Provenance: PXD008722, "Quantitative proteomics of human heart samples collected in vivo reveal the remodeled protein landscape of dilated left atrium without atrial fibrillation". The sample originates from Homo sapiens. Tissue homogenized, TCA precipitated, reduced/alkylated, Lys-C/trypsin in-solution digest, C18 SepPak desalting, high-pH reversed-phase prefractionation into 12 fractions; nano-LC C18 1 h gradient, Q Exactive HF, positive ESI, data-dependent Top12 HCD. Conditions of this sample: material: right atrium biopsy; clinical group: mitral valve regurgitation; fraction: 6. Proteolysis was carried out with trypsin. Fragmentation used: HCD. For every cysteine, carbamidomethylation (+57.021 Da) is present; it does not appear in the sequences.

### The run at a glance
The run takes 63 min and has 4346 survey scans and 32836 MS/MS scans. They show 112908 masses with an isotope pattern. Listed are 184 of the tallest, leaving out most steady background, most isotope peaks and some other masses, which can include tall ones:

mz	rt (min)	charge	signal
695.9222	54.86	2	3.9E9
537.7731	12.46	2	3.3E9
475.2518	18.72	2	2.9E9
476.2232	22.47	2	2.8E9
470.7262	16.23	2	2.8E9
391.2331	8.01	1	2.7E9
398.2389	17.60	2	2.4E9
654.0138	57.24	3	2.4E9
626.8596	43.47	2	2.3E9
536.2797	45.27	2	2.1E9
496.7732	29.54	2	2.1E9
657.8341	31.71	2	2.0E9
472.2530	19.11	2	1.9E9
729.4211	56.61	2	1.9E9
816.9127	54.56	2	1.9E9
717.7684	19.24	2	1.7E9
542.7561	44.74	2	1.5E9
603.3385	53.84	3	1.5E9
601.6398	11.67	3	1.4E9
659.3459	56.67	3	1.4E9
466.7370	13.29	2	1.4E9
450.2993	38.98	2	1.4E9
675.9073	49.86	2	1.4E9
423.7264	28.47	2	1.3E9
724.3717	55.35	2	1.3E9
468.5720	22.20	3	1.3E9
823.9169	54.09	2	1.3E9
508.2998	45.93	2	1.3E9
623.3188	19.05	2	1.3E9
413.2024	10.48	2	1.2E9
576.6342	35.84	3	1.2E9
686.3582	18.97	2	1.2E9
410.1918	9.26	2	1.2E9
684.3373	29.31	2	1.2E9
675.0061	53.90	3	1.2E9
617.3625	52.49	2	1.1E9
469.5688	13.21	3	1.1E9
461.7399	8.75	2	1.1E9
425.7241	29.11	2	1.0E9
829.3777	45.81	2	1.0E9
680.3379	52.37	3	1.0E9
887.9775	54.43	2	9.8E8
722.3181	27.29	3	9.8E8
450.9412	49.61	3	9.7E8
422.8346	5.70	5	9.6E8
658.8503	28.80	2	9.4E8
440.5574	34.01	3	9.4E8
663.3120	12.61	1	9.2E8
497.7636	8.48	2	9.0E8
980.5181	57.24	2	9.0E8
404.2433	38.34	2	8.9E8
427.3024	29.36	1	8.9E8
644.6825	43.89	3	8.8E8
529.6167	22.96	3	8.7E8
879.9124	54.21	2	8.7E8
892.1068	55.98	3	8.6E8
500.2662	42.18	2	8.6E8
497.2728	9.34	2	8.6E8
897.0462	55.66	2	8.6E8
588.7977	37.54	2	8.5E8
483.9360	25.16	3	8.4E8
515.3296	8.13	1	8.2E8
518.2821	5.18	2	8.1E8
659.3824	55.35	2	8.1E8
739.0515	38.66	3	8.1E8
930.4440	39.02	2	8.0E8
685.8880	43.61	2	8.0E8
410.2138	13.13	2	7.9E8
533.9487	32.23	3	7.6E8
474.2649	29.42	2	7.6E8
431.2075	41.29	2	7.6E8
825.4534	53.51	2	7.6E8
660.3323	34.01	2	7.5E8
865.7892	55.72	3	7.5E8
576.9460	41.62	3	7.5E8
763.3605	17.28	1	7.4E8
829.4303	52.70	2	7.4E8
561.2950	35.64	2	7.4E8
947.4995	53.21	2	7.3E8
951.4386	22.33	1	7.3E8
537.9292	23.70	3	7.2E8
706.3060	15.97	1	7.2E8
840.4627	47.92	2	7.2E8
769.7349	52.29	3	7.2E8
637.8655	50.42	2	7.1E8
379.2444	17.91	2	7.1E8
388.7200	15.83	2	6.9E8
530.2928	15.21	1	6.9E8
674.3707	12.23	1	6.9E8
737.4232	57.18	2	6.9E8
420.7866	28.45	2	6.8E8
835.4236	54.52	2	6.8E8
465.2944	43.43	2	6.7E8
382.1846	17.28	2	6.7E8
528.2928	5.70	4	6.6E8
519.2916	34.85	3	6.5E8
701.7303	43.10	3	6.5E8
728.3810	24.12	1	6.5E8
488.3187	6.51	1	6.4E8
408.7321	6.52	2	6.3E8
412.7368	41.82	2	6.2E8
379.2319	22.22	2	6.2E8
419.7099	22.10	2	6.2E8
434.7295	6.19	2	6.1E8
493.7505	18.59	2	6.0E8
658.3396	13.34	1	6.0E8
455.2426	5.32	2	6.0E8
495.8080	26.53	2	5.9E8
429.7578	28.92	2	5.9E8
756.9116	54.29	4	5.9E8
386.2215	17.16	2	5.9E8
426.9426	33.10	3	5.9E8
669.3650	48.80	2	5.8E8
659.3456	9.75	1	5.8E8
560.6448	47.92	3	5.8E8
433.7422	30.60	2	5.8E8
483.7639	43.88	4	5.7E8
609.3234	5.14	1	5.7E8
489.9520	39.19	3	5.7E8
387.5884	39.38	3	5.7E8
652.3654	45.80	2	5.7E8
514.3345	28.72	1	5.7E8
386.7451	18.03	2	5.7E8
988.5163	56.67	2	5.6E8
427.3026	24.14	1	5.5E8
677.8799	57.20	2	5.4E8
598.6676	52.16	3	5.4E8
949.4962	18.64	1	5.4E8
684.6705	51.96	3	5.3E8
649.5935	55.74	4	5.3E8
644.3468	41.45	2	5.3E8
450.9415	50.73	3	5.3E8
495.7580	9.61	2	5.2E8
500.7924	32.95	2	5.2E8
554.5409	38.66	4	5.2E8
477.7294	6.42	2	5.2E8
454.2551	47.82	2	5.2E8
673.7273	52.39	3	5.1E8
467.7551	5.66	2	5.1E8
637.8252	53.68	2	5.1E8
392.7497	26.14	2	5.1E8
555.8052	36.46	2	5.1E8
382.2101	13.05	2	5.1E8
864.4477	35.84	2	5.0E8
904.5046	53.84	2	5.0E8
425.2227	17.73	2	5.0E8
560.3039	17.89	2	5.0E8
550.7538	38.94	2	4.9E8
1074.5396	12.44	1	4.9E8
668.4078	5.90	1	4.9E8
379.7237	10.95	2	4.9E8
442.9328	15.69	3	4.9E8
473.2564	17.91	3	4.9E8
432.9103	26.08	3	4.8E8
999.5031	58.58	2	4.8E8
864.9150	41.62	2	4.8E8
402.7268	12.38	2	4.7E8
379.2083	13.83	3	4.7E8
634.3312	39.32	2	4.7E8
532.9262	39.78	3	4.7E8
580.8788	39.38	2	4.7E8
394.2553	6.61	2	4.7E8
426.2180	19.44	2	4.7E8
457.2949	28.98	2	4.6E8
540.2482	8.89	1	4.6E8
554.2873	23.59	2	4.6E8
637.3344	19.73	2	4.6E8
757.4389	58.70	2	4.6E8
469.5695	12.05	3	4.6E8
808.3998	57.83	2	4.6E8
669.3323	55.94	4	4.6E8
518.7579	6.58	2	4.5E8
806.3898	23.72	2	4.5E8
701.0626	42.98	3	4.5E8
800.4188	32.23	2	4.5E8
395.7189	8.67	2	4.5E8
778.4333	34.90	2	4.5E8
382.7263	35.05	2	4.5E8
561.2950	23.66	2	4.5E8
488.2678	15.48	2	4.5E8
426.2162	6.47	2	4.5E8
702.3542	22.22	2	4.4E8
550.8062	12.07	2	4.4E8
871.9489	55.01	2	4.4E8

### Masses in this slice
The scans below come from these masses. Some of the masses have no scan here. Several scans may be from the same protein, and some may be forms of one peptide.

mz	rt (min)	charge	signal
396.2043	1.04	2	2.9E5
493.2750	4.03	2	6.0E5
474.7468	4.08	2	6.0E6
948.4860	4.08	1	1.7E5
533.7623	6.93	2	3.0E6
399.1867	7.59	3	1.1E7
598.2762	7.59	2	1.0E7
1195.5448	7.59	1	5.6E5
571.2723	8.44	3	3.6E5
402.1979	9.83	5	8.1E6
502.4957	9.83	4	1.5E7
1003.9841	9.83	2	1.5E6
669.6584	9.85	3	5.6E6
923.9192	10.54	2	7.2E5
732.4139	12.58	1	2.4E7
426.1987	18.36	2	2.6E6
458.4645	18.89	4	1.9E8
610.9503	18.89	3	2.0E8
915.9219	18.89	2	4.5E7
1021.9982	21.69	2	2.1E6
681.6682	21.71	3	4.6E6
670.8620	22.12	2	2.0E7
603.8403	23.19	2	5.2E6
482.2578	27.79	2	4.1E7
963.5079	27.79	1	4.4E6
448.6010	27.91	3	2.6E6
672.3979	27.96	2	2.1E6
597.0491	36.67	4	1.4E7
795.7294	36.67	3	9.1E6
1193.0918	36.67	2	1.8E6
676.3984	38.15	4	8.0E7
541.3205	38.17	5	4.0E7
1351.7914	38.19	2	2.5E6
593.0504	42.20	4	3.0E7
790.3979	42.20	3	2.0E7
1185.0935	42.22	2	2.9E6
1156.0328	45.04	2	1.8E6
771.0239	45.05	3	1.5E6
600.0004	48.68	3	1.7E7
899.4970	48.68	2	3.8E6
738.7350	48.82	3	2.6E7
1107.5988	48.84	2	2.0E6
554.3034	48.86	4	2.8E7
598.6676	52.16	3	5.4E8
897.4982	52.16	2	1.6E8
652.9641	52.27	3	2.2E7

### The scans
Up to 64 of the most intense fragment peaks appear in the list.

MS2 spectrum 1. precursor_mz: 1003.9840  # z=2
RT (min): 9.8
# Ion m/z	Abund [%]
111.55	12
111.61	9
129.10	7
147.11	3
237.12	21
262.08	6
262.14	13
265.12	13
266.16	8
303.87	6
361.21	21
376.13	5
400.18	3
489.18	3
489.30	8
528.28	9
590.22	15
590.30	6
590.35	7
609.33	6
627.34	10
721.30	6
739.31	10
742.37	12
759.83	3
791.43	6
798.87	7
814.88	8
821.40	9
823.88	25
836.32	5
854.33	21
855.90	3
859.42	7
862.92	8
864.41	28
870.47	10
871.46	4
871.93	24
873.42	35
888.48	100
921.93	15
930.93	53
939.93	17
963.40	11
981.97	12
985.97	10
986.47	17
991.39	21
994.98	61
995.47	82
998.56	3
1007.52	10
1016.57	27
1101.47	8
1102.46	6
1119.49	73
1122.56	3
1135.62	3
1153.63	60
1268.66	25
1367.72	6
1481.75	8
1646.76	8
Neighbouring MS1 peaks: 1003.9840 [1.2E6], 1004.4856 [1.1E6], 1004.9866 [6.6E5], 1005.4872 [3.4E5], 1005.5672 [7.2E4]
Peptide matches:
* TYTCNVDHKPSNTKVDK, probability 99%
Protein: Immunoglobulin heavy constant gamma 2 (IGHG2, P01859) (or a close relative)
Peaks accounted for: 888.48: y8, 995.47: p-NH3^2, 1119.49: b9, 994.98: p-H2O^2, 1153.63: y10, 930.93: b16^2, 873.42: b15^2, 864.41: b15-H2O^2, 1016.57: y9, 823.88: b14^2, 1268.66: y11, 871.93: y15^2, 854.33: b7, 991.39: b8, 361.21: y3, 237.12: a2, 921.93: b16-H2O^2, 262.14: y2, 265.12: b2, 963.40: a8, 627.34: int PSNTKV, 870.47: y8-H2O, 739.31: b6, 528.28: int PSNTK, 821.40: y14^2, 814.88: b14-H2O^2, 266.16: int HK, 489.30: y4, 1646.76: b14, 862.92: y15-H2O^2, 1101.47: b9-H2O, 129.10: y1-H2O, 590.35: y5, 1102.46: b9-NH3, 1367.72: y12, 791.43: y7, 721.30: b6-H2O, 262.08: int TC, 836.32: b7-H2O, 376.13: int TCN, 871.46: y8-NH3, 489.18: int CNVD, 1135.62: y10-H2O, 998.56: y9-H2O, 147.11: y1, 759.83: b13^2, 400.18: int PSNT

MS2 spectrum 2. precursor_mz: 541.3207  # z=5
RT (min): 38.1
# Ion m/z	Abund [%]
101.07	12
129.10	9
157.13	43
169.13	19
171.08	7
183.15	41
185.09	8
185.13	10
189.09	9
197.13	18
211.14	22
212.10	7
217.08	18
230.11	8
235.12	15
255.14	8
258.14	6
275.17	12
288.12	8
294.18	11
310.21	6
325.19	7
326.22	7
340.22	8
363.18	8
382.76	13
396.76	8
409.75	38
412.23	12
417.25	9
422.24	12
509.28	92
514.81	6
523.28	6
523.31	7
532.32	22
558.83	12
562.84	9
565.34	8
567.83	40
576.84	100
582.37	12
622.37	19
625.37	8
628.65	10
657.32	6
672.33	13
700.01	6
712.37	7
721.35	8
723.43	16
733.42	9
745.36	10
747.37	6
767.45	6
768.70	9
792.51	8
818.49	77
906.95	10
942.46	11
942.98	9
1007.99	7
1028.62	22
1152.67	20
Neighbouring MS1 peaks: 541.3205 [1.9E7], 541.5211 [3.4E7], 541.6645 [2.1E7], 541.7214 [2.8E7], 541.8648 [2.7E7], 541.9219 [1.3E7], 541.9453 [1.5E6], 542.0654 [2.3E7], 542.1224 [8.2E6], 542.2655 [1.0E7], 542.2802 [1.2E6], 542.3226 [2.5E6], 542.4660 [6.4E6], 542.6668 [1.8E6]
Peptide matches:
* SKRPIPISTTAPPVQTPLPVIPHQK, probability 99%
Protein: LIM domain-binding protein 3 (LDB3, O75112)
Peaks accounted for: 576.84: b11^2, 509.28: y4, 818.49: y7, 183.15: int PI-CO, 567.83: b11-H2O^2, 409.75: y7^2, 532.32: b10-H2O^2, 1028.62: y9, 211.14: int PI, 1152.67: b11, 622.37: y5, 169.13: int PV-CO, 197.13: int PV, 723.43: b14^2, 235.12: int PH, 422.24: int PPVQ, 412.23: y3, 101.07: Q immonium, 582.37: b5, 275.17: y2, 294.18: int PPV, 129.10: y1-H2O, 417.25: b12^3, 189.09: int ST, 396.76: b7^2, 792.51: b7, 625.37: b12^2, 340.22: b6^2, 363.18: int PHQ, 230.11: int QT, 565.34: y10^2, 255.14: y4^2, 212.10: int QT-H2O, 325.19: int PVQ, 171.08: int ST-H2O, 514.81: y9^2, 523.28: int PPVQT, 310.21: int LPV, 258.14: y2-NH3

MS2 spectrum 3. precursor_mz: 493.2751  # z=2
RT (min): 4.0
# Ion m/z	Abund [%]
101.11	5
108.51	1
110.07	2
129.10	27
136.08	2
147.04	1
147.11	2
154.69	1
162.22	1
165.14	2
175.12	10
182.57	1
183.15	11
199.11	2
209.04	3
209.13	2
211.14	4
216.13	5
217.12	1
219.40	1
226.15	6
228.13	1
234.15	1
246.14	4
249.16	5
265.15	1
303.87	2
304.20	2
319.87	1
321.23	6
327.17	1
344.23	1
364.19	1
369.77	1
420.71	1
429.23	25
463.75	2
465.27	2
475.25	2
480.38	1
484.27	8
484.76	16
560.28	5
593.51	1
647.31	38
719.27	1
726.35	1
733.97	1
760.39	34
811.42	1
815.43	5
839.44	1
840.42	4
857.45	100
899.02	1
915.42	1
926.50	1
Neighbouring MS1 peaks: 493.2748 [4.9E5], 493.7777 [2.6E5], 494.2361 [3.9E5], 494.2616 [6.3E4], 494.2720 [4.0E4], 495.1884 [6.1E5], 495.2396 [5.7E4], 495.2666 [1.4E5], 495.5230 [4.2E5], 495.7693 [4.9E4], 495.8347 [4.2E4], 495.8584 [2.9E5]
Peptide matches:
* KPLSQQER, probability 99%
Protein: E3 ubiquitin-protein ligase DTX3L (DTX3L, Q8TDB6)
Peaks accounted for: 857.45: y7, 647.31: y5, 760.39: y6, 429.23: y7^2, 484.76: p-NH3^2, 183.15: int PL-CO, 175.12: y1, 484.27: p-H2O^2, 321.23: b3-H2O, 226.15: b2, 560.28: y4, 101.11: a1, 211.14: int PL, 840.42: y7-NH3, 209.13: b2-NH3, 839.44: y7-H2O, 811.42: b7, 420.71: y7-NH3^2

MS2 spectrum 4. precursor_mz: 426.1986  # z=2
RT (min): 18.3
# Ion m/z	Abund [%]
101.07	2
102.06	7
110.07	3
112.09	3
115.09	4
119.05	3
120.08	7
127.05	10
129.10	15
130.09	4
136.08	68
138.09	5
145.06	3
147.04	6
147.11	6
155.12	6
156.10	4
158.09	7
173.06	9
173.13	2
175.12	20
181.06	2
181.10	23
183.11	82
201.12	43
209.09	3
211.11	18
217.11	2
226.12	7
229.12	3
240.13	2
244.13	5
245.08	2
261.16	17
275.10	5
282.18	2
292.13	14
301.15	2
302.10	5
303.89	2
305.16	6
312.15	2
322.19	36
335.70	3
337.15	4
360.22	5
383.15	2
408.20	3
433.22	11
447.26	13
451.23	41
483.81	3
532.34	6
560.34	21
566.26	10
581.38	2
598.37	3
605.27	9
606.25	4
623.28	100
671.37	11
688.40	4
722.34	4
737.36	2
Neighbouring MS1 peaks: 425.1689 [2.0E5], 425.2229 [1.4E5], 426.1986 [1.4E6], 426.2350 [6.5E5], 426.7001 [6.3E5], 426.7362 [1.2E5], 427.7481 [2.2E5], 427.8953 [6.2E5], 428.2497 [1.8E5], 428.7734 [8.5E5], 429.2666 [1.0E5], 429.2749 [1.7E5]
Peptide matches:
* EVGDEFR, probability 99%
Protein: GDP-fucose protein O-fucosyltransferase 2 (POFUT2, Q9Y2G5)
Peaks accounted for: 623.28: y5, 201.12: a2, 451.23: y3, 322.19: y2, 175.12: y1, 211.11: b2-H2O, 433.22: y3-H2O, 566.26: y4, 173.06: int GD, 605.27: y5-H2O, 158.09: y1-NH3, 102.06: a1, 120.08: F immonium, 305.16: y2-NH3, 302.10: int GDE, 606.25: y5-NH3, 722.34: y6, 145.06: int GD-CO, 112.09: R-NH3 immonium, 229.12: b2, 245.08: int DE, 383.15: b4-H2O
Apparently also in the isolation window: YQISVNK, charge 2, m/z 426.24; its peaks: 147.11: y1, 261.16: y2, 292.13: b2, 360.22: y3, 447.26: y4, 560.34: y5, 688.40: y6

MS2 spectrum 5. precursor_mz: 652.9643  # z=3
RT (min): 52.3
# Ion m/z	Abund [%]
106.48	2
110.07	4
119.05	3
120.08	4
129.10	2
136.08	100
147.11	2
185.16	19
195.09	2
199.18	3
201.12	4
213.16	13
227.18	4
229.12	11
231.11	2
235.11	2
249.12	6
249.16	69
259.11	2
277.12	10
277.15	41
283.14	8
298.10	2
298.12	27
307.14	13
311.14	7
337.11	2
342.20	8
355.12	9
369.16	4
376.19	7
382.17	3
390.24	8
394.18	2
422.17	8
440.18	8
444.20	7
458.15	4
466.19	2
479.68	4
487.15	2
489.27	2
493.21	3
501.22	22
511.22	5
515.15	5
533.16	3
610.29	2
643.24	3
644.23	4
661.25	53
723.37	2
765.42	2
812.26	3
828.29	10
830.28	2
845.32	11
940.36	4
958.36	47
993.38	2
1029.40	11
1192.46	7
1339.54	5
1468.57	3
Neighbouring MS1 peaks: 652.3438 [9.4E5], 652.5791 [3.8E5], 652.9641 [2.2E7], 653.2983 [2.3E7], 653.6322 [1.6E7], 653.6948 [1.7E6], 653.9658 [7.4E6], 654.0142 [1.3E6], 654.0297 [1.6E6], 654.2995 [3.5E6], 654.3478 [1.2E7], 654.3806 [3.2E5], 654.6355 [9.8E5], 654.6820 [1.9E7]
Peptide matches: no peptide assigned

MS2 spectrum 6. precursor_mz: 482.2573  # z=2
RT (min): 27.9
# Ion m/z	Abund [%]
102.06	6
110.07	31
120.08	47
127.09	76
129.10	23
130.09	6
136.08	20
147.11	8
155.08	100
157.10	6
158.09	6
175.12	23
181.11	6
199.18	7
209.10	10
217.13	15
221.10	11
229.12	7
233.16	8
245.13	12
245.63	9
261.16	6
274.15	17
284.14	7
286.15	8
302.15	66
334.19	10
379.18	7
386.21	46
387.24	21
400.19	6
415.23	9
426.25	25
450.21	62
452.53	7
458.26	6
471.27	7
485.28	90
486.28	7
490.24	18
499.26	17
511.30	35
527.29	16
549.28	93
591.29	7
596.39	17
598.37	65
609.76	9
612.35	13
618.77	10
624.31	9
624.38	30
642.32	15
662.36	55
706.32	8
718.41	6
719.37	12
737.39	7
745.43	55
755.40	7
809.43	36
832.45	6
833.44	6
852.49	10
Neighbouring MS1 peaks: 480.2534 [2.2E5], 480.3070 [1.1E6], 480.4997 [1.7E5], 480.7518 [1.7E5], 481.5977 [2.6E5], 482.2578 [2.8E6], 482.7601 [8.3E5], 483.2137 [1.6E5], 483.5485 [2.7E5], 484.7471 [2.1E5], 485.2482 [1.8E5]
Peptide matches:
* GPFLVAM[+15.9949]GR, probability 99%
Protein: LIM domain-binding protein 3 (LDB3, O75112)
Peaks accounted for: 155.08: b2, 549.28: y5, 485.28: y5-CH4SO, 127.09: a2, 302.15: b3, 598.37: y6-CH4SO, 450.21: y4, 662.36: y6, 745.43: y7-CH4SO, 120.08: F immonium, 386.21: y4-CH4SO, 809.43: y7, 175.12: y1, 387.24: a4, 274.15: a3, 217.13: int PF-CO, 245.13: int PF, 415.23: b4, 233.16: int FL-CO, 379.18: y3, 284.14: b3-H2O, 158.09: y1-NH3, 261.16: int FL

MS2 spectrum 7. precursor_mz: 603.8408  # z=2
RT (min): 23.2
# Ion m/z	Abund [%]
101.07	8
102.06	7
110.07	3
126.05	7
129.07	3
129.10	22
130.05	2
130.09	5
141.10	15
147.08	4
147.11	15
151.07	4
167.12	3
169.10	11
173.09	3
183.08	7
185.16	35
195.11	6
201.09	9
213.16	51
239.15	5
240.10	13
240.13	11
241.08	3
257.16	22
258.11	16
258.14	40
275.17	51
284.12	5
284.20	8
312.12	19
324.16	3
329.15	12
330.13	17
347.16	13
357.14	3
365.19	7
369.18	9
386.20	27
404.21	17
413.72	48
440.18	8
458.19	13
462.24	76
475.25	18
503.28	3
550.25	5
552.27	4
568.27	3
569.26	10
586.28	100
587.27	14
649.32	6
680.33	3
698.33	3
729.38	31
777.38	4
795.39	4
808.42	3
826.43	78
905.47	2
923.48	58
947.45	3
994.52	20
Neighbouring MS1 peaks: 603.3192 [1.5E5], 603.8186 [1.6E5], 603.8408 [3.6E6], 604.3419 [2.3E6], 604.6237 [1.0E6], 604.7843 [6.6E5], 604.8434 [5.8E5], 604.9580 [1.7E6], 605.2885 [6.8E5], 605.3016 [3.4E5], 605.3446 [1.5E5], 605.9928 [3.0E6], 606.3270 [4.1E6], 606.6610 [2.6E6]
Peptide matches:
* VLAPPPEEVQK, probability 90%
* VLAPPPEVEQK, probability 10%
Two adjacent residues could be the other way round.
Protein: Nuclear receptor-binding protein 2 (NRBP2, Q9NSY0)
Peaks accounted for, assuming the first: 826.43: y7, 462.24: y8^2, 923.48: y8, 275.17: y2, 213.16: b2, 413.72: y7^2, 258.14: y2-NH3, 185.16: a2, 729.38: y6, 129.10: y1-H2O, 257.16: y2-H2O, 994.52: y9, 141.10: int AP-CO, 147.11: y1, 169.10: int AP, 284.20: b3, 101.07: Q immonium, 102.06: E immonium, 365.19: y6^2, 649.32: int PPPEEV, 195.11: int PP, 550.25: int PPPEE, 130.09: y1-NH3, 552.27: int PPEEV, 680.33: int PPEEVQ, 167.12: int PP-CO, 808.42: y7-H2O, 503.28: y4, 324.16: int PPE, 905.47: y8-H2O

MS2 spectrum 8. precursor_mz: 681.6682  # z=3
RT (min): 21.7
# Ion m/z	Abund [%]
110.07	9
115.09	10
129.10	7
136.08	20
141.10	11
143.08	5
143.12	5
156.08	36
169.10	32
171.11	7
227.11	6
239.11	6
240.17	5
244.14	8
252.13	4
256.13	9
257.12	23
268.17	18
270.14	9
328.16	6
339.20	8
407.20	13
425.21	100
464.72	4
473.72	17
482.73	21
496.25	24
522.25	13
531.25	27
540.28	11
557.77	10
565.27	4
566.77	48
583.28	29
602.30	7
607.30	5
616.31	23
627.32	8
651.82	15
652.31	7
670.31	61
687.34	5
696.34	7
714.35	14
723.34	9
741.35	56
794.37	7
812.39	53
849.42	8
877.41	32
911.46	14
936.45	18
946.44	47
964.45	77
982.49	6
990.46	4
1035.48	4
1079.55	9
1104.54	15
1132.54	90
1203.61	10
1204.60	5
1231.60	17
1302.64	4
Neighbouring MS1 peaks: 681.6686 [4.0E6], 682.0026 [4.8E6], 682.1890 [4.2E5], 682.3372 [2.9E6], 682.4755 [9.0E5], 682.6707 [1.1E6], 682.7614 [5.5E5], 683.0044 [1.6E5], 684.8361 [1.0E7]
Peptide matches:
* SRPQASSYSPAVAASSAPATH, probability 99%
Protein: a variant or close relative of LIM domain-binding protein 3 (LDB3, O75112)
Peaks accounted for: 425.21: y4, 1132.54: b11, 964.45: b9, 670.31: y7, 741.35: y8, 812.39: y9, 566.77: b11^2, 946.44: b9-H2O, 156.08: y1, 877.41: b8, 169.10: int PA, 583.28: y6, 531.25: b10^2, 496.25: y5, 257.12: y2, 616.31: b12^2, 482.73: b9^2, 136.08: Y immonium, 936.45: a9, 268.17: int PAV, 473.72: b9-H2O^2, 1231.60: b12, 651.82: b13^2, 1104.54: a11, 911.46: y10, 714.35: b7, 522.25: b10-H2O^2, 407.20: y4-H2O, 540.28: b5, 141.10: int PA-CO, 557.77: b11-H2O^2, 1203.61: a12, 115.09: int AA-CO, 1079.55: y12, 270.14: int PAT, 723.34: y8-H2O, 256.13: int SPA, 110.07: H immonium, 627.32: b6, 244.14: b2, 849.42: b18-H2O^2, 339.20: int PAVA, 794.37: y9-H2O, 696.34: b7-H2O, 171.11: int AV, 239.11: y2-H2O, 328.16: y3, 227.11: b2-NH3, 982.49: y11, 607.30: b12-H2O^2, 143.12: int AV-CO, 687.34: b14^2, 143.08: int AA, 1302.64: b13, 565.27: y6-H2O, 252.13: int PAT-H2O

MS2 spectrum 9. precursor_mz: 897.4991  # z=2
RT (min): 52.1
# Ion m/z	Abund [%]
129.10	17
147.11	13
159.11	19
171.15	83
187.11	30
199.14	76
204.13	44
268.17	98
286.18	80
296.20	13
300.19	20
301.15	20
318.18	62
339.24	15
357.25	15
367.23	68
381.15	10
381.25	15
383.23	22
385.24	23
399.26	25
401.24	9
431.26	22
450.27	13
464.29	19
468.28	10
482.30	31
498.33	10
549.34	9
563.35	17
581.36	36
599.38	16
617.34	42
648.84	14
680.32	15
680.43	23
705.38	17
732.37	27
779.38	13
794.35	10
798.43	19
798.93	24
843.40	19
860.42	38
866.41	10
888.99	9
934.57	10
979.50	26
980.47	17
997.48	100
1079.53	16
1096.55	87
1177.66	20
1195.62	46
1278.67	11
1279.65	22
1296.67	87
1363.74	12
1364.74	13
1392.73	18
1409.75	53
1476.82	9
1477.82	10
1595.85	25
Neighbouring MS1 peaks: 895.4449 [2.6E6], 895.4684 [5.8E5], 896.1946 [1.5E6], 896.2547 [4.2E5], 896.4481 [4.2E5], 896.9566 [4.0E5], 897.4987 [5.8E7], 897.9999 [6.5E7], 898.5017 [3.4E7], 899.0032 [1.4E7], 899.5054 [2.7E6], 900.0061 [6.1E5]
Peptide matches:
* VVSVLTVVHQDWLNGK, probability 99%
Protein: Immunoglobulin heavy constant gamma 2 (IGHG2, P01859)
Peaks accounted for: 997.48: y8, 268.17: b3-H2O, 1296.67: y11, 1096.55: y9, 171.15: a2, 286.18: b3, 199.14: b2, 367.23: b4-H2O, 318.18: y3, 1409.75: y12, 1195.62: y10, 204.13: y2, 617.34: y5, 860.42: y7, 581.36: b6-H2O, 187.11: y2-NH3, 732.37: y6, 399.26: int VSVL, 1595.85: y14, 798.93: y14^2+i, 385.24: b4, 680.43: b7-H2O, 431.26: y4, 1279.65: y11-NH3, 1177.66: b11, 301.15: y3-NH3, 300.19: int SVL, 798.43: y14^2, 843.40: y7-NH3, 1392.73: y12-NH3, 705.38: y12^2, 129.10: y1-H2O, 599.38: b6, 1079.53: y9-NH3, 357.25: a4, 648.84: y11^2, 147.11: y1, 1364.74: b12+i, 1363.74: b12, 498.33: b5, 381.15: int HQD, 1477.82: b13+i, 934.57: b9, 888.99: p-NH3^2, 401.24: int SVLT, 1476.82: b13

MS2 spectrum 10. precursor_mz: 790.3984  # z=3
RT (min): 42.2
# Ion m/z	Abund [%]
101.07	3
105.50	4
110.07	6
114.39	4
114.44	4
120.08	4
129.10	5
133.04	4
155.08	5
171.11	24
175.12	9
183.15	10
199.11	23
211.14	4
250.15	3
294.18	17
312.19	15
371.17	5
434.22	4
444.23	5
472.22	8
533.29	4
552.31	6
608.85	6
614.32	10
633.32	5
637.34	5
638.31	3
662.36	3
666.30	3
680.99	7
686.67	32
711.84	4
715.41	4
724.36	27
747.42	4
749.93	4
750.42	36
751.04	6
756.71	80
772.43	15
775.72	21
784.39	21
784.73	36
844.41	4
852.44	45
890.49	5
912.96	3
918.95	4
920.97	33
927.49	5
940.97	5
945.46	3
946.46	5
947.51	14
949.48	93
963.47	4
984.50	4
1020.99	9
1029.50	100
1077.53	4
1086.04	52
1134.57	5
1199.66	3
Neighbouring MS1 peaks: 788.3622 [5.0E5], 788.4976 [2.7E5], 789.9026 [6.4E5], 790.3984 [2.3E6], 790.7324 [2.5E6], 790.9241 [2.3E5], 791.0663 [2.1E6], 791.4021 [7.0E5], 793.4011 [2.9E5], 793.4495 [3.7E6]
Peptide matches:
* TPLCGHCNNVIRGPFLVAMGR, probability 99%
Protein: LIM domain-binding protein 3 (LDB3, O75112)
Peaks accounted for: 1029.50: y18^2, 949.48: y17^2, 756.71: y20^3, 1086.04: y19^2, 852.44: y15^2, 784.73: p-NH3^3, 920.97: y16^2, 686.67: y18^3, 724.36: y19^3, 171.11: a2, 199.11: b2, 784.39: p-H2O^3, 294.18: b3-H2O, 772.43: y14^2, 312.19: b3, 947.51: y9, 183.15: int PL-CO, 1020.99: y18-NH3^2, 175.12: y1, 472.22: b4, 552.31: y10^2, 110.07: H immonium, 608.85: y11^2, 940.97: y17-NH3^2, 371.17: int PLC, 890.49: y8, 1134.57: y20^2, 155.08: int GP, 444.23: a4, 211.14: int PL, 711.84: b12^2, 918.95: b16^2, 715.41: y13^2, 434.22: y4, 1077.53: y19-NH3^2, 120.08: F immonium, 533.29: y5, 133.04: C(cam) immonium, 666.30: b6, 1199.66: y11-NH3, 638.31: a6

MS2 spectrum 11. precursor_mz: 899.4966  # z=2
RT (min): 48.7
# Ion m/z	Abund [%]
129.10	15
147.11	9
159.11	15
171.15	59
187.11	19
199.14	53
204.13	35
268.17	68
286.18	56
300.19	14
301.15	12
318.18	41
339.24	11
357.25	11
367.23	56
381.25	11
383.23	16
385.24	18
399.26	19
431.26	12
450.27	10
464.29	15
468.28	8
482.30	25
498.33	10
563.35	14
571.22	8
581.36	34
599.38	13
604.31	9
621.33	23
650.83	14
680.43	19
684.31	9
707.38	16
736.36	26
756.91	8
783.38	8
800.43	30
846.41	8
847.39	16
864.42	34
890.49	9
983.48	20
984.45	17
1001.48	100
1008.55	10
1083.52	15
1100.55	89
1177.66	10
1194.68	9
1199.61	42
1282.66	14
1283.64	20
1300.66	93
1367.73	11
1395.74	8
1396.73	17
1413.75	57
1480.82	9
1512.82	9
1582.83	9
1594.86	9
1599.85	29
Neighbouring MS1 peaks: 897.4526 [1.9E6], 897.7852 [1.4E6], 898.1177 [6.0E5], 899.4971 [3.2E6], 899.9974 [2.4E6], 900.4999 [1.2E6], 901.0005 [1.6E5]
Compared with scan 9, this peptide measures about 3.99 Da heavier. Recurring here: that scan's b4, b5, b6, b11, y1, y2, y3 and y4. Moved by the same mass: scan 9's b12 to 1367.73, b13 to 1480.82, y5 to 621.33, y6 to 736.36, y7 to 864.42.
Peptide matches:
* VVSVLTVVHQDW[+3.9949]LNGK, probability 90%
Protein: Immunoglobulin heavy constant gamma 2 (IGHG2, P01859)
Peaks accounted for: 1001.48: y8, 1300.66: y11, 1100.55: y9, 268.17: b3-H2O, 171.15: a2, 1413.75: y12, 286.18: b3, 367.23: b4-H2O, 199.14: b2, 1199.61: y10, 318.18: y3, 204.13: y2, 864.42: y7, 581.36: b6-H2O, 800.43: y14^2, 1599.85: y14, 736.36: y6, 621.33: y5, 1283.64: y11-NH3, 187.11: y2-NH3, 680.43: b7-H2O, 399.26: int VSVL, 385.24: b4, 984.45: y8-NH3, 1396.73: y12-NH3, 707.38: y12^2, 847.39: y7-NH3, 129.10: y1-H2O, 1083.52: y9-NH3, 300.19: int SVL, 650.83: y11^2, 599.38: b6, 431.26: y4, 301.15: y3-NH3, 357.25: a4, 1367.73: b12, 1177.66: b11, 498.33: b5, 147.11: y1, 890.49: p-H2O^2, 1512.82: y13, 1594.86: b14, 604.31: y5-NH3, 1582.83: y14-NH3, 1480.82: b13, 846.41: y7-H2O, 1395.74: y12-H2O, 756.91: y13^2, 571.22: int HQDW[+3.9949]

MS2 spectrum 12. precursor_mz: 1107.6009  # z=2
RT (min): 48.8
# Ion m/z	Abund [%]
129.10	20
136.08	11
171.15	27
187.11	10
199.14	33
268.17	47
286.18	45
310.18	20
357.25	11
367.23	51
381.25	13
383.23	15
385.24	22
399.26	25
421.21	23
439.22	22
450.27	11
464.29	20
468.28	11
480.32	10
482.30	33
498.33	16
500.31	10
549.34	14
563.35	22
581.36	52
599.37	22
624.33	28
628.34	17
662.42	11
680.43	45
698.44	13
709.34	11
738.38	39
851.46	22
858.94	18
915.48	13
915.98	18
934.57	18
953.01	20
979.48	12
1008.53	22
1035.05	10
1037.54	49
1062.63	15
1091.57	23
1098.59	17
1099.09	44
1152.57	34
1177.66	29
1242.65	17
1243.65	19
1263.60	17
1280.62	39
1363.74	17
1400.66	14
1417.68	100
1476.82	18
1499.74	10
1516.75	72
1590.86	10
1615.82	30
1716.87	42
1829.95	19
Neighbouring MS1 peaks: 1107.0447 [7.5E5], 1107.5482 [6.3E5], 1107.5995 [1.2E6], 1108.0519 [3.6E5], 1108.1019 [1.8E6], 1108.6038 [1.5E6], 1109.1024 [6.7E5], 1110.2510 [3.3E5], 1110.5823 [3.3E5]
Compared with scan 9, the neutral mass is about 420.20 Da heavier. Shared peaks include scan 9's b3, b4, b5, b6, b9, b11, b12 and b13. Shifted by that mass: scan 9's y2 to 624.33 (y5 here), y3 to 738.38 (y6 here), y4 to 851.46 (y7 here), y5 to 1037.54 (y8 here), y6 to 1152.57 (y9 here).
Peptide matches:
* VVSVLTVVHQDWLNGKEYK, probability 99%
Protein: Immunoglobulin heavy constant gamma 2 (IGHG2, P01859)
Peaks accounted for: 1417.68: y11, 1516.75: y12, 581.36: b6-H2O, 367.23: b4-H2O, 1037.54: y8, 268.17: b3-H2O, 286.18: b3, 680.43: b7-H2O, 1099.09: p-NH3^2, 1716.87: y14, 1280.62: y10, 738.38: y6, 1152.57: y9, 199.14: b2, 1615.82: y13, 1177.66: b11, 624.33: y5, 171.15: a2, 399.26: int VSVL, 421.21: y3-H2O, 1008.53: y17^2, 599.37: b6, 385.24: b4, 851.46: y7, 439.22: y3, 310.18: y2, 953.01: b17^2, 129.10: y1-H2O, 1829.95: y15, 858.94: y14^2, 934.57: b9, 1476.82: b13, 915.98: y15^2+i, 1098.59: p-H2O^2, 1363.74: b12, 1263.60: y10-NH3, 498.33: b5, 1062.63: b10, 1400.66: y11-NH3, 698.44: b7, 915.48: y15^2, 136.08: Y immonium, 357.25: a4, 709.34: y11^2, 1590.86: b14, 187.11: int VS, 480.32: b5-H2O, 1499.74: y12-NH3

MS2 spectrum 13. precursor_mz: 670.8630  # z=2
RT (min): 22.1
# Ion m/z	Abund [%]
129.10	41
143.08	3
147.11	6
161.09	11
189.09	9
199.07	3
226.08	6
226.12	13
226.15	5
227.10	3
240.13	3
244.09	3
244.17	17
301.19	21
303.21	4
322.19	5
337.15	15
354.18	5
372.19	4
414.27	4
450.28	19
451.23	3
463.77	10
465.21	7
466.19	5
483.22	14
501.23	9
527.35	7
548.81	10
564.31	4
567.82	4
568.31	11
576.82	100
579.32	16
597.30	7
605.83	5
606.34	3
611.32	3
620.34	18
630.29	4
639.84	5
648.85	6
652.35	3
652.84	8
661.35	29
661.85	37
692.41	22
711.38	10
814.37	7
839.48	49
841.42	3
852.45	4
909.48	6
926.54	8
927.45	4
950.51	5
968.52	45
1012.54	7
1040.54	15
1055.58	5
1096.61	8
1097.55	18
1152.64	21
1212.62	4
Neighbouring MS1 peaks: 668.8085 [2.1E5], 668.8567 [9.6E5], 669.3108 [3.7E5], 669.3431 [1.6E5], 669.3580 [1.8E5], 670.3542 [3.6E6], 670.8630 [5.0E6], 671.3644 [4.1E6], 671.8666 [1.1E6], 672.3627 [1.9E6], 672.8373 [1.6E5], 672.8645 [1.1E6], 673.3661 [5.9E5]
Peptide matches:
* TSPEGARDLLGPK, probability 99%
Protein: LIM domain-binding protein 3 (LDB3, O75112)
Peaks accounted for: 576.82: y11^2, 129.10: y1-H2O, 1152.64: y11, 301.19: y3, 1097.55: b11, 620.34: y12^2, 244.17: y2, 1040.54: b10, 568.31: y11-NH3^2, 161.09: a2, 463.77: y9^2, 189.09: b2, 926.54: y9, 814.37: b8, 527.35: y5, 1012.54: a10, 147.11: y1, 226.15: y2-H2O, 1055.58: y10, 414.27: y4, 927.45: b9, 567.82: y11-H2O^2, 227.10: int PE

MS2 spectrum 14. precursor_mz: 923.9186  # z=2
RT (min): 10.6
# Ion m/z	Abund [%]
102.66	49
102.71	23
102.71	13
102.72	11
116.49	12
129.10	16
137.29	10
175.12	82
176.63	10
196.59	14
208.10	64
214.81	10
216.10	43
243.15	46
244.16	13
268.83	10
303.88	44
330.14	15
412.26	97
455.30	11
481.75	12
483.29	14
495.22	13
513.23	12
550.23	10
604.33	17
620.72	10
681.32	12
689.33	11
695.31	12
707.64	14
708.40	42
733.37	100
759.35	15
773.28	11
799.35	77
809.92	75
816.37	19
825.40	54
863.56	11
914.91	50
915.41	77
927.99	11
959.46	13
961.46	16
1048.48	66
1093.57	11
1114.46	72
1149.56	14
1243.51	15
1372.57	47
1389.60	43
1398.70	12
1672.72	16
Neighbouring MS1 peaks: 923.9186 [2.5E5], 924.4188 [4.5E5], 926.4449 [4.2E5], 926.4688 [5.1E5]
Peptide matches:
* SQNKPEDEADEW[+15.9949]ARR, probability 70%
Protein: LIM domain-binding protein 3 (LDB3, O75112), if the peptide is right
Peaks accounted for: 733.37: y5, 175.12: y1, 915.41: p-NH3^2, 799.35: b7, 1114.46: b10, 1048.48: y8, 914.91: p-H2O^2, 1372.57: y11-NH3, 243.15: int NK, 216.10: b2, 1389.60: y11, 816.37: y13^2, 604.33: y4, 1672.72: b14, 330.14: b3, 1243.51: b11, 759.35: y12^2, 695.31: y11^2

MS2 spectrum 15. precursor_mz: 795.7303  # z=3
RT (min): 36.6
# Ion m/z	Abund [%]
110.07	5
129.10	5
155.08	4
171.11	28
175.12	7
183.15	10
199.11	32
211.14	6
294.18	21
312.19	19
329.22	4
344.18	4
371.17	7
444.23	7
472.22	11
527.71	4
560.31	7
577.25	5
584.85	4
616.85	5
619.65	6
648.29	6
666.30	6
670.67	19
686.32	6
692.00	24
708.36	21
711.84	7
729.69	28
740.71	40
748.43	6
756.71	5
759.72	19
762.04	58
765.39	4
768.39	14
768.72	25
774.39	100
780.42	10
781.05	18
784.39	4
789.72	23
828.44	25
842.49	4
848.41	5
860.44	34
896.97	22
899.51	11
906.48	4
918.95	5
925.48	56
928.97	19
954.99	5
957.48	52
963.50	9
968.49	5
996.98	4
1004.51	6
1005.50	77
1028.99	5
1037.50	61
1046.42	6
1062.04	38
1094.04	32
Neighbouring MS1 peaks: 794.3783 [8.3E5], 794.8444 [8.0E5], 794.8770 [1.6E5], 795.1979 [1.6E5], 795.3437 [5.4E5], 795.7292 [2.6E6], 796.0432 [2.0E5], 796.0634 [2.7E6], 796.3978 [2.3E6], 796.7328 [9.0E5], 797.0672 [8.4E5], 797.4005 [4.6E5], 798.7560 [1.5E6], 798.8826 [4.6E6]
Relative to scan 10, this peptide measures about 16.00 Da heavier. The peaks in common include scan 10's b2, b3, b4, b6, b12^2, b16^2 and y1. Shifted by that mass, divided by the ion's charge: that scan's y8 to 906.48, y9 to 963.50, y10^2 to 560.31, y11^2 to 616.85, y14^2 to 780.42.
Peptide matches:
* TPLCGHCNNVIRGPFLVAM[+15.9949]GR, probability 99%
Protein: LIM domain-binding protein 3 (LDB3, O75112)
Peaks accounted for: 774.39: p-CH4SO^3, 1005.50: y18-CH4SO^2, 1037.50: y18^2, 762.04: y20^3, 925.48: y17-CH4SO^2, 957.48: y17^2, 1062.04: y19-CH4SO^2, 860.44: y15^2, 199.11: b2, 1094.04: y19^2, 171.11: a2, 729.69: y19^3, 828.44: y15-CH4SO^2, 692.00: y18^3, 789.72: p-H2O^3, 896.97: y16-CH4SO^2, 294.18: b3-H2O, 928.97: y16^2, 312.19: b3, 472.22: b4, 899.51: y9-CH4SO, 780.42: y14^2, 963.50: y9, 175.12: y1, 711.84: b12^2, 560.31: y10^2, 444.23: a4, 371.17: int PLC, 748.43: y14-CH4SO^2, 666.30: b6, 648.29: b6-H2O, 918.95: b16^2, 968.49: b17^2, 110.07: H immonium, 1028.99: y18-NH3^2, 616.85: y11^2, 577.25: b10^2, 527.71: b9^2, 584.85: y11-CH4SO^2, 842.49: y8-CH4SO, 906.48: y8

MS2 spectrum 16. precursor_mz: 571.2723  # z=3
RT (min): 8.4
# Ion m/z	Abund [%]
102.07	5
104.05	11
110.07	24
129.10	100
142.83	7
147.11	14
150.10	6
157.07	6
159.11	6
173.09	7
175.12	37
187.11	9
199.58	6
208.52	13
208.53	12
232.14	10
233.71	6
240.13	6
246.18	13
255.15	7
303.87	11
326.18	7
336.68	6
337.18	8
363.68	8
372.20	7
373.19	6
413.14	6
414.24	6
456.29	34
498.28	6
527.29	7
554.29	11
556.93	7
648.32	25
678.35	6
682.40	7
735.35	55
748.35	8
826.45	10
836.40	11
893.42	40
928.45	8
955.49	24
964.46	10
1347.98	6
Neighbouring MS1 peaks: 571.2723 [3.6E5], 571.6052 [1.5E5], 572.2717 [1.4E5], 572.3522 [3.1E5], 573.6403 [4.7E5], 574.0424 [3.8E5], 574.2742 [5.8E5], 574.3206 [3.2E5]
Peptide matches:
* KAKECMAGTSGSEEVK, probability 90%
Protein: Kinectin (KTN1, Q86UP2)
Peaks accounted for: 129.10: y1-H2O, 735.35: y7, 893.42: y9, 648.32: y6, 147.11: y1, 246.18: y2, 836.40: y8, 104.05: M immonium, 964.46: y10, 748.35: b6

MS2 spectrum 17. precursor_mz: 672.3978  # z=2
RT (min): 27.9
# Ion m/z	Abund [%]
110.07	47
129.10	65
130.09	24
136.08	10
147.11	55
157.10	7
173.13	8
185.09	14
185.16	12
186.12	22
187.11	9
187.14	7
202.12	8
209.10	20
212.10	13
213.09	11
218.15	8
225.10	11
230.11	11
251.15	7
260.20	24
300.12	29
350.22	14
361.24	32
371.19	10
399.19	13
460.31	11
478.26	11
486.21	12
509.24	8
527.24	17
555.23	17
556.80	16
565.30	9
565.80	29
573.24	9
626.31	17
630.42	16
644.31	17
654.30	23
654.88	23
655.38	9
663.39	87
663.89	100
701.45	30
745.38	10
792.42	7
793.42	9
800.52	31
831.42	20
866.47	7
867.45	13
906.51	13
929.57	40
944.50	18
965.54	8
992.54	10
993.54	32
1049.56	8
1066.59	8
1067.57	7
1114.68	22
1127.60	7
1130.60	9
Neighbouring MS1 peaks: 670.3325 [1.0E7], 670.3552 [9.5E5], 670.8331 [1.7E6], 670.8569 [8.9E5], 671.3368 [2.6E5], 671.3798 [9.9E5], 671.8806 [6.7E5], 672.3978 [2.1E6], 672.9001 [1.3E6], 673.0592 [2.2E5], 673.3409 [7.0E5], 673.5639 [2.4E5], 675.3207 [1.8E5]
Peptide matches:
* QTGKEVAGLVTLK, probability 99%
Protein: Large ribosomal subunit protein uL11m (MRPL11, Q9Y3B7)
Peaks accounted for: 663.89: p-NH3^2, 663.39: p-H2O^2, 129.10: y1-H2O, 147.11: y1, 929.57: y9, 361.24: y3, 800.52: y8, 701.45: y7, 130.09: y1-NH3, 260.20: y2, 186.12: int GK, 1114.68: y11, 527.24: b5-NH3, 626.31: b6-NH3, 630.42: y6, 867.45: b9-NH3, 212.10: b2-H2O, 230.11: b2, 460.31: y4, 213.09: b2-NH3, 965.54: b10-H2O, 202.12: a2, 1066.59: b11-H2O, 866.47: b9-H2O, 1067.57: b11-NH3
Apparently also in the isolation window: VIHSILNSPYAK, charge 2, m/z 671.38; its peaks: 218.15: y2, 350.22: b3, 478.26: y4, 565.30: y5, 792.42: y7, 992.54: y9

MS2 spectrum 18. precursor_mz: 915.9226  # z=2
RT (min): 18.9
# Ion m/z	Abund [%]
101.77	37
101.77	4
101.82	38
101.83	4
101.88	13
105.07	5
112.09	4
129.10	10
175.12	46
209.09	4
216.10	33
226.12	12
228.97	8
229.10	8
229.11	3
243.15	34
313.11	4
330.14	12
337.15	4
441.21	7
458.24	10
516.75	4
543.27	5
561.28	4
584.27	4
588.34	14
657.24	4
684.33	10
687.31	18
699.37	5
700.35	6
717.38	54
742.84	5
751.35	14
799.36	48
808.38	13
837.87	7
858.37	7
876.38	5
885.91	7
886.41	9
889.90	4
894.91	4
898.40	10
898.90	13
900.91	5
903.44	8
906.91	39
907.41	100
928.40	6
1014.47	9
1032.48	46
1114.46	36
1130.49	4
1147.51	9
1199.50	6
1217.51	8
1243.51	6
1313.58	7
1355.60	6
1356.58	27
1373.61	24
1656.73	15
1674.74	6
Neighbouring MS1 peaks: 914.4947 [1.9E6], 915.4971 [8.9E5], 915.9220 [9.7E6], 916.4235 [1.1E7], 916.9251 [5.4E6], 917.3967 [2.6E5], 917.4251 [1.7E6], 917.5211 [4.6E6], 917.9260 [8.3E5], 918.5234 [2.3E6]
Peptide matches:
* SQNKPEDEADEWARR, probability 99%
Protein: LIM domain-binding protein 3 (LDB3, O75112)
Peaks accounted for: 907.41: p-NH3^2, 717.38: y5, 799.36: b7, 1032.48: y8, 175.12: y1, 906.91: p-H2O^2, 1114.46: b10, 243.15: int NK, 216.10: b2, 1356.58: y11-NH3, 1373.61: y11, 687.31: y11^2, 1656.73: b14, 751.35: y12^2, 588.34: y4, 808.38: y13^2, 330.14: b3, 458.24: b4, 684.33: b6, 886.41: y7-NH3, 1147.51: y9, 1014.47: y8-H2O, 903.44: y7, 441.21: b4-NH3, 1355.60: y11-H2O, 1243.51: b11, 928.40: b8, 700.35: y5-NH3, 699.37: y5-H2O, 543.27: int EWAR, 742.84: y12-NH3^2, 112.09: R-NH3 immonium, 313.11: b3-NH3, 1130.49: y9-NH3, 657.24: int PEDEAD, 516.75: y8^2

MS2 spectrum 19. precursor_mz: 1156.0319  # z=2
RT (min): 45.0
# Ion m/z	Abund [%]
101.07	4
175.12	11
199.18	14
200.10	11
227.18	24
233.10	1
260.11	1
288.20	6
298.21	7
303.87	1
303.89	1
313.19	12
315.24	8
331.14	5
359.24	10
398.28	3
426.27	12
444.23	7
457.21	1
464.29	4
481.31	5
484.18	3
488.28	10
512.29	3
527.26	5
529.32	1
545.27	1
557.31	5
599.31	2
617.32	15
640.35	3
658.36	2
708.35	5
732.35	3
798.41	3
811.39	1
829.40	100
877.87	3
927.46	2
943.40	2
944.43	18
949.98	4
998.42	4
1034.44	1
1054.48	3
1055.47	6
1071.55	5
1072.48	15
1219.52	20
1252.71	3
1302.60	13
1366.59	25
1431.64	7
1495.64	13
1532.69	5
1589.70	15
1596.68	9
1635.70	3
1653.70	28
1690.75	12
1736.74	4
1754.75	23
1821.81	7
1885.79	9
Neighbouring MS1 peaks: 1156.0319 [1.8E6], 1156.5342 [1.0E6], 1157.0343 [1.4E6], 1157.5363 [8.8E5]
Peptide matches:
* ILAQMTGTEFM[+15.9949]QDPDEEALR, probability 99%
Protein: LIM domain-binding protein 3 (LDB3, O75112)
Peaks accounted for: 829.40: y7, 1653.70: y14, 1366.59: y11, 227.18: b2, 1754.75: y15, 1219.52: y10, 944.43: y8, 617.32: y5, 1589.70: y14-CH4SO, 1072.48: y9, 199.18: a2, 1495.64: y12, 1302.60: y11-CH4SO, 313.19: int LAQ, 1690.75: y15-CH4SO, 426.27: b4, 175.12: y1, 200.10: int AQ, 488.28: y4, 359.24: y3, 1596.68: y13, 1885.79: y16, 1431.64: y12-CH4SO, 298.21: b3, 444.23: int LAQM, 288.20: y2, 1055.47: y9-NH3, 557.31: b5, 1532.69: y13-CH4SO, 331.14: int AQM, 101.07: Q immonium, 998.42: y17-H2O^2, 1736.74: y15-H2O, 640.35: b6-H2O, 798.41: b8-H2O, 877.87: y15^2, 1054.48: y9-H2O, 398.28: a4, 1635.70: y14-H2O, 732.35: y6, 599.31: y5-H2O, 943.40: y16^2, 658.36: b6, 927.46: b9-H2O, 260.11: int QM, 1034.44: y18-NH3^2, 529.32: a5, 811.39: y7-H2O, 233.10: int MT

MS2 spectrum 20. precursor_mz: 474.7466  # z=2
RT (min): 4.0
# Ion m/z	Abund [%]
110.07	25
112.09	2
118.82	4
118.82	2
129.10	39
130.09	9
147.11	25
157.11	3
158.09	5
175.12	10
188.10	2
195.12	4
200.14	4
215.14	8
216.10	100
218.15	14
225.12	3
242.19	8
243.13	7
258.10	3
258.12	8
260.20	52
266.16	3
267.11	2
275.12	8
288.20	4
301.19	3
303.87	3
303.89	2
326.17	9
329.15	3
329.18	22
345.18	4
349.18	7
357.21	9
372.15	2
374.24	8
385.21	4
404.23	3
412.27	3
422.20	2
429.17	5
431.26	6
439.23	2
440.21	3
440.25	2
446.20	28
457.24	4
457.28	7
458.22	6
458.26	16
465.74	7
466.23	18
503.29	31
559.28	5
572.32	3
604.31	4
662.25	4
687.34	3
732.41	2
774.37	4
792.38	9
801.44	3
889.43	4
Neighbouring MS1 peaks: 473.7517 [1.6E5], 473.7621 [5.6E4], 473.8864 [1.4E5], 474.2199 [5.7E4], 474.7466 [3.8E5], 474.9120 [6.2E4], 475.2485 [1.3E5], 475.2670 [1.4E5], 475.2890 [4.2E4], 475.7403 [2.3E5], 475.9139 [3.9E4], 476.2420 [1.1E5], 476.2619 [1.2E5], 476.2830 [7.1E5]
Peptide matches:
* RSSN[+0.9840]LQSR, probability 95%
Protein: LIM domain-binding protein 3 (LDB3, O75112)
Peaks accounted for: 503.29: y4, 446.20: b4, 329.18: int LQS, 466.23: p-NH3^2, 175.12: y1, 792.38: y7, 465.74: p-H2O^2, 559.28: b5, 429.17: b4-NH3, 158.09: y1-NH3, 774.37: b7, 157.11: y1-H2O, 687.34: b6, 112.09: R-NH3 immonium

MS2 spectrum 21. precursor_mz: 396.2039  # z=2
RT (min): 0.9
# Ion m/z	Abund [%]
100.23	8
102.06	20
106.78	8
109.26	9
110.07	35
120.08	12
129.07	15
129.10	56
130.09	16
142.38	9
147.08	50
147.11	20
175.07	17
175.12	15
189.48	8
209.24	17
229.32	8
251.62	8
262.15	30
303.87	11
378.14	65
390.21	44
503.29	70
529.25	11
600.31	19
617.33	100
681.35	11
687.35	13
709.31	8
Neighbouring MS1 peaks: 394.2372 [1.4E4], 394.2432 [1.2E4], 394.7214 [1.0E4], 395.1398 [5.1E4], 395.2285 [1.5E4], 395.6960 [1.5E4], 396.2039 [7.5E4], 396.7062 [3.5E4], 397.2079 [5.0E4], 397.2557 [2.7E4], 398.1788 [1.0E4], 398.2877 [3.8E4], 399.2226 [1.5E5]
Peptide matches:
* SSNLQSR, probability 98%
Protein: LIM domain-binding protein 3 (LDB3, O75112)
Peaks accounted for: 617.33: y5, 503.29: y4, 147.08: a2, 390.21: y3, 262.15: y2, 600.31: y5-NH3, 175.07: b2, 175.12: y1, 687.35: y6-NH3

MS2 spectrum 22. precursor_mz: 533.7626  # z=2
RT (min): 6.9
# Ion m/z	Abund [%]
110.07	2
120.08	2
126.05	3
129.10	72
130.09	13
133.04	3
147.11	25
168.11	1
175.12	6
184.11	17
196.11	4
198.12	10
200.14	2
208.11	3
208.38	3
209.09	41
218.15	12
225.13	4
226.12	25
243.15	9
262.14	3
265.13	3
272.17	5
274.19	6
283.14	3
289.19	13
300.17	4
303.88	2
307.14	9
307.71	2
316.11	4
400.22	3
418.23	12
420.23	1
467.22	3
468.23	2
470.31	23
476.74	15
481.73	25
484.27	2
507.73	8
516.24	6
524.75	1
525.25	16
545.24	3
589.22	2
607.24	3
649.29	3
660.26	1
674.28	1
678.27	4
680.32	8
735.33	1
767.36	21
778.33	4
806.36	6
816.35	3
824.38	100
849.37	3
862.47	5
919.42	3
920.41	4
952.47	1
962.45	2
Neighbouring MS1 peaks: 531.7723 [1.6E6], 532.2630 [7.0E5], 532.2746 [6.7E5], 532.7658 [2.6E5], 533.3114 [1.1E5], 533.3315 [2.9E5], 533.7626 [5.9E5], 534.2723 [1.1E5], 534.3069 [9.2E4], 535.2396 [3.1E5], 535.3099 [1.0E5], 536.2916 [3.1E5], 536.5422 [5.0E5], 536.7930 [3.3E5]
Peptide matches:
* NKGSFDEAAK, probability 99%
Protein: Superkiller complex protein 3 (SKIC3, Q6PGP7)
Peaks accounted for: 824.38: y8, 129.10: y1-H2O, 147.11: y1, 226.12: b2-NH3, 767.36: y7, 525.25: p-NH3^2, 476.74: y9^2, 289.19: y3, 130.09: y1-NH3, 218.15: y2, 418.23: y4, 243.15: b2, 680.32: y6, 806.36: y8-H2O, 272.17: a3, 225.13: b2-H2O, 300.17: b3, 316.11: int DEA, 920.41: b9, 778.33: b7, 849.37: b8, 283.14: b3-NH3, 400.22: y4-H2O, 649.29: b6, 468.23: y9-NH3^2, 200.14: y2-H2O, 120.08: F immonium, 952.47: y9, 524.75: p-H2O^2, 420.23: int KGSF

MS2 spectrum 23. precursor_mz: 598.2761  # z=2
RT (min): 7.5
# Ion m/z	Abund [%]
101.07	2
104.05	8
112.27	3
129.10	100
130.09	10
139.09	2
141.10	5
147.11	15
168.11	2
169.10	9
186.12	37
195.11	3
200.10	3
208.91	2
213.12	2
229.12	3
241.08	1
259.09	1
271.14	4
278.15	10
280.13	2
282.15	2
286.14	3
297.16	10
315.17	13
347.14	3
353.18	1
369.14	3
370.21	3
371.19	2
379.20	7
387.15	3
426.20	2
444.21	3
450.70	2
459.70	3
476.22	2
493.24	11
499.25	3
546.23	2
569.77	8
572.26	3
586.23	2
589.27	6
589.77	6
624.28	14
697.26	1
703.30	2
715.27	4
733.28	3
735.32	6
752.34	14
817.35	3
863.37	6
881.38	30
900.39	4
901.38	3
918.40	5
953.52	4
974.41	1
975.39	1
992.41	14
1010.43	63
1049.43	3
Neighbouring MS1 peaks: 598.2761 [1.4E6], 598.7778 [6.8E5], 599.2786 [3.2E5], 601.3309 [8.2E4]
Peptide matches:
* GKEEQMNTMK, probability 99%
Protein: Kinectin (KTN1, Q86UP2)
Peaks accounted for: 129.10: y1-H2O, 1010.43: y8, 186.12: b2, 881.38: y7, 147.11: y1, 752.34: y6, 992.41: y8-H2O, 624.28: y5, 315.17: b3, 493.24: y4, 130.09: y1-NH3, 297.16: b3-H2O, 278.15: y2, 169.10: b2-NH3, 569.77: y9^2, 104.05: M immonium, 379.20: y3, 863.37: y7-H2O, 735.32: y6-NH3, 589.77: p-NH3^2, 589.27: p-H2O^2, 918.40: b8, 900.39: b8-H2O, 387.15: int EEQ, 817.35: b7, 444.21: b4, 1049.43: b9, 459.70: b8^2, 369.14: int EEQ-H2O, 347.14: int MNT, 901.38: b8-NH3, 572.26: b5, 476.22: y4-NH3, 101.07: Q immonium, 426.20: b4-H2O, 703.30: b6, 168.11: b2-H2O, 450.70: b8-H2O^2, 259.09: int EE, 241.08: int EE-H2O

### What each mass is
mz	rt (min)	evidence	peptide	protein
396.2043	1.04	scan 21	SSNLQSR	LDB3
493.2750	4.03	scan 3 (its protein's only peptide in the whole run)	KPLSQQER	DTX3L (rests on one peptide)
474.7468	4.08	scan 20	RSSN[+0.9840]LQSR	LDB3
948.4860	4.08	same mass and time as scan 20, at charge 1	RSSN[+0.9840]LQSR	LDB3
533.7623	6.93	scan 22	NKGSFDEAAK	SKIC3
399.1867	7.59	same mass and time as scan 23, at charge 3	GKEEQMNTMK	KTN1
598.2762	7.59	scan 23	GKEEQMNTMK	KTN1
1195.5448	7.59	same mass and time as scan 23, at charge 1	GKEEQMNTMK	KTN1
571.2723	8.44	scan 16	KAKECMAGTSGSEEVK	KTN1
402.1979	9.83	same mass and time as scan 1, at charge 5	TYTCNVDHKPSNTKVDK	IGHG2 (or a close relative)
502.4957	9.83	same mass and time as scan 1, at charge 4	TYTCNVDHKPSNTKVDK	IGHG2 (or a close relative)
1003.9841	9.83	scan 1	TYTCNVDHKPSNTKVDK	IGHG2 (or a close relative)
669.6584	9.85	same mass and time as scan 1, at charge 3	TYTCNVDHKPSNTKVDK	IGHG2 (or a close relative)
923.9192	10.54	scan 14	SQNKPEDEADEW[+15.9949]ARR (uncertain)	LDB3, if the peptide is right
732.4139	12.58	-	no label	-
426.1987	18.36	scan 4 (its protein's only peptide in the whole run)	EVGDEFR	POFUT2 (rests on one peptide)
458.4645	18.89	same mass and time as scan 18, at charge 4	SQNKPEDEADEWARR	LDB3
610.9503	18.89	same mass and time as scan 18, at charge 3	SQNKPEDEADEWARR	LDB3
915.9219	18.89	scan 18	SQNKPEDEADEWARR	LDB3
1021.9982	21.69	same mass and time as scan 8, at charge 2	SRPQASSYSPAVAASSAPATH	a variant or close relative of LDB3
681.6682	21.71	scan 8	SRPQASSYSPAVAASSAPATH	a variant or close relative of LDB3
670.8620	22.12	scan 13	TSPEGARDLLGPK	LDB3
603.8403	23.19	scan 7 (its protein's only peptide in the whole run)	VLAPPPEEVQK	NRBP2 (rests on one peptide)
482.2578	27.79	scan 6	GPFLVAM[+15.9949]GR	LDB3
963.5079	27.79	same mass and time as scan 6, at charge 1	GPFLVAM[+15.9949]GR	LDB3
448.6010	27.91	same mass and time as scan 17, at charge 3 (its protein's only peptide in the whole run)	QTGKEVAGLVTLK	MRPL11 (rests on one peptide)
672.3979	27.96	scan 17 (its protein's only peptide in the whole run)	QTGKEVAGLVTLK	MRPL11 (rests on one peptide)
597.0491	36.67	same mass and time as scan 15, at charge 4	TPLCGHCNNVIRGPFLVAM[+15.9949]GR	LDB3
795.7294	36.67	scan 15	TPLCGHCNNVIRGPFLVAM[+15.9949]GR	LDB3
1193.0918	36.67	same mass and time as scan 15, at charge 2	TPLCGHCNNVIRGPFLVAM[+15.9949]GR	LDB3
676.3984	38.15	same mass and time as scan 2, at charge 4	SKRPIPISTTAPPVQTPLPVIPHQK	LDB3
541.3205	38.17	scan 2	SKRPIPISTTAPPVQTPLPVIPHQK	LDB3
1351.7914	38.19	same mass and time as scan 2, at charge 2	SKRPIPISTTAPPVQTPLPVIPHQK	LDB3
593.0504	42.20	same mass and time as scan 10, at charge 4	TPLCGHCNNVIRGPFLVAMGR	LDB3
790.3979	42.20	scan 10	TPLCGHCNNVIRGPFLVAMGR	LDB3
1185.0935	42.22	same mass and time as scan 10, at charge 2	TPLCGHCNNVIRGPFLVAMGR	LDB3
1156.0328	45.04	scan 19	ILAQMTGTEFM[+15.9949]QDPDEEALR	LDB3
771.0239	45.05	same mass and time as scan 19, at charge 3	ILAQMTGTEFM[+15.9949]QDPDEEALR	LDB3
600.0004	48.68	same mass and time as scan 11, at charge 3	VVSVLTVVHQDW[+3.9949]LNGK	IGHG2
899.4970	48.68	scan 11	VVSVLTVVHQDW[+3.9949]LNGK	IGHG2
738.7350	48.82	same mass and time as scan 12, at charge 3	VVSVLTVVHQDWLNGKEYK	IGHG2
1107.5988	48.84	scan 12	VVSVLTVVHQDWLNGKEYK	IGHG2
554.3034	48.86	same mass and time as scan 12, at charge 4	VVSVLTVVHQDWLNGKEYK	IGHG2
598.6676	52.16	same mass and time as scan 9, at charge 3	VVSVLTVVHQDWLNGK	IGHG2
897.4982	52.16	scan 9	VVSVLTVVHQDWLNGK	IGHG2
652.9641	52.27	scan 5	no label	-

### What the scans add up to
- Scans 1, 9, 11 and 12: 3 peptides of Immunoglobulin heavy constant gamma 2 (IGHG2, P01859). These scans cover residues 80-96 and 181-199 of its 395 residues. 1 of the peptides could also come from a close relative.
- Scans 2, 6, 8, 10, 13, 15, 18, 19, 20 and 21: 9 peptides of LIM domain-binding protein 3 (LDB3, O75112) or of its close relatives. Scan 14 may belong here too.
- Scans 16 and 23: 2 peptides of Kinectin (KTN1, Q86UP2). These scans cover residues 871-880 and 1101-1116 of its 1357 residues.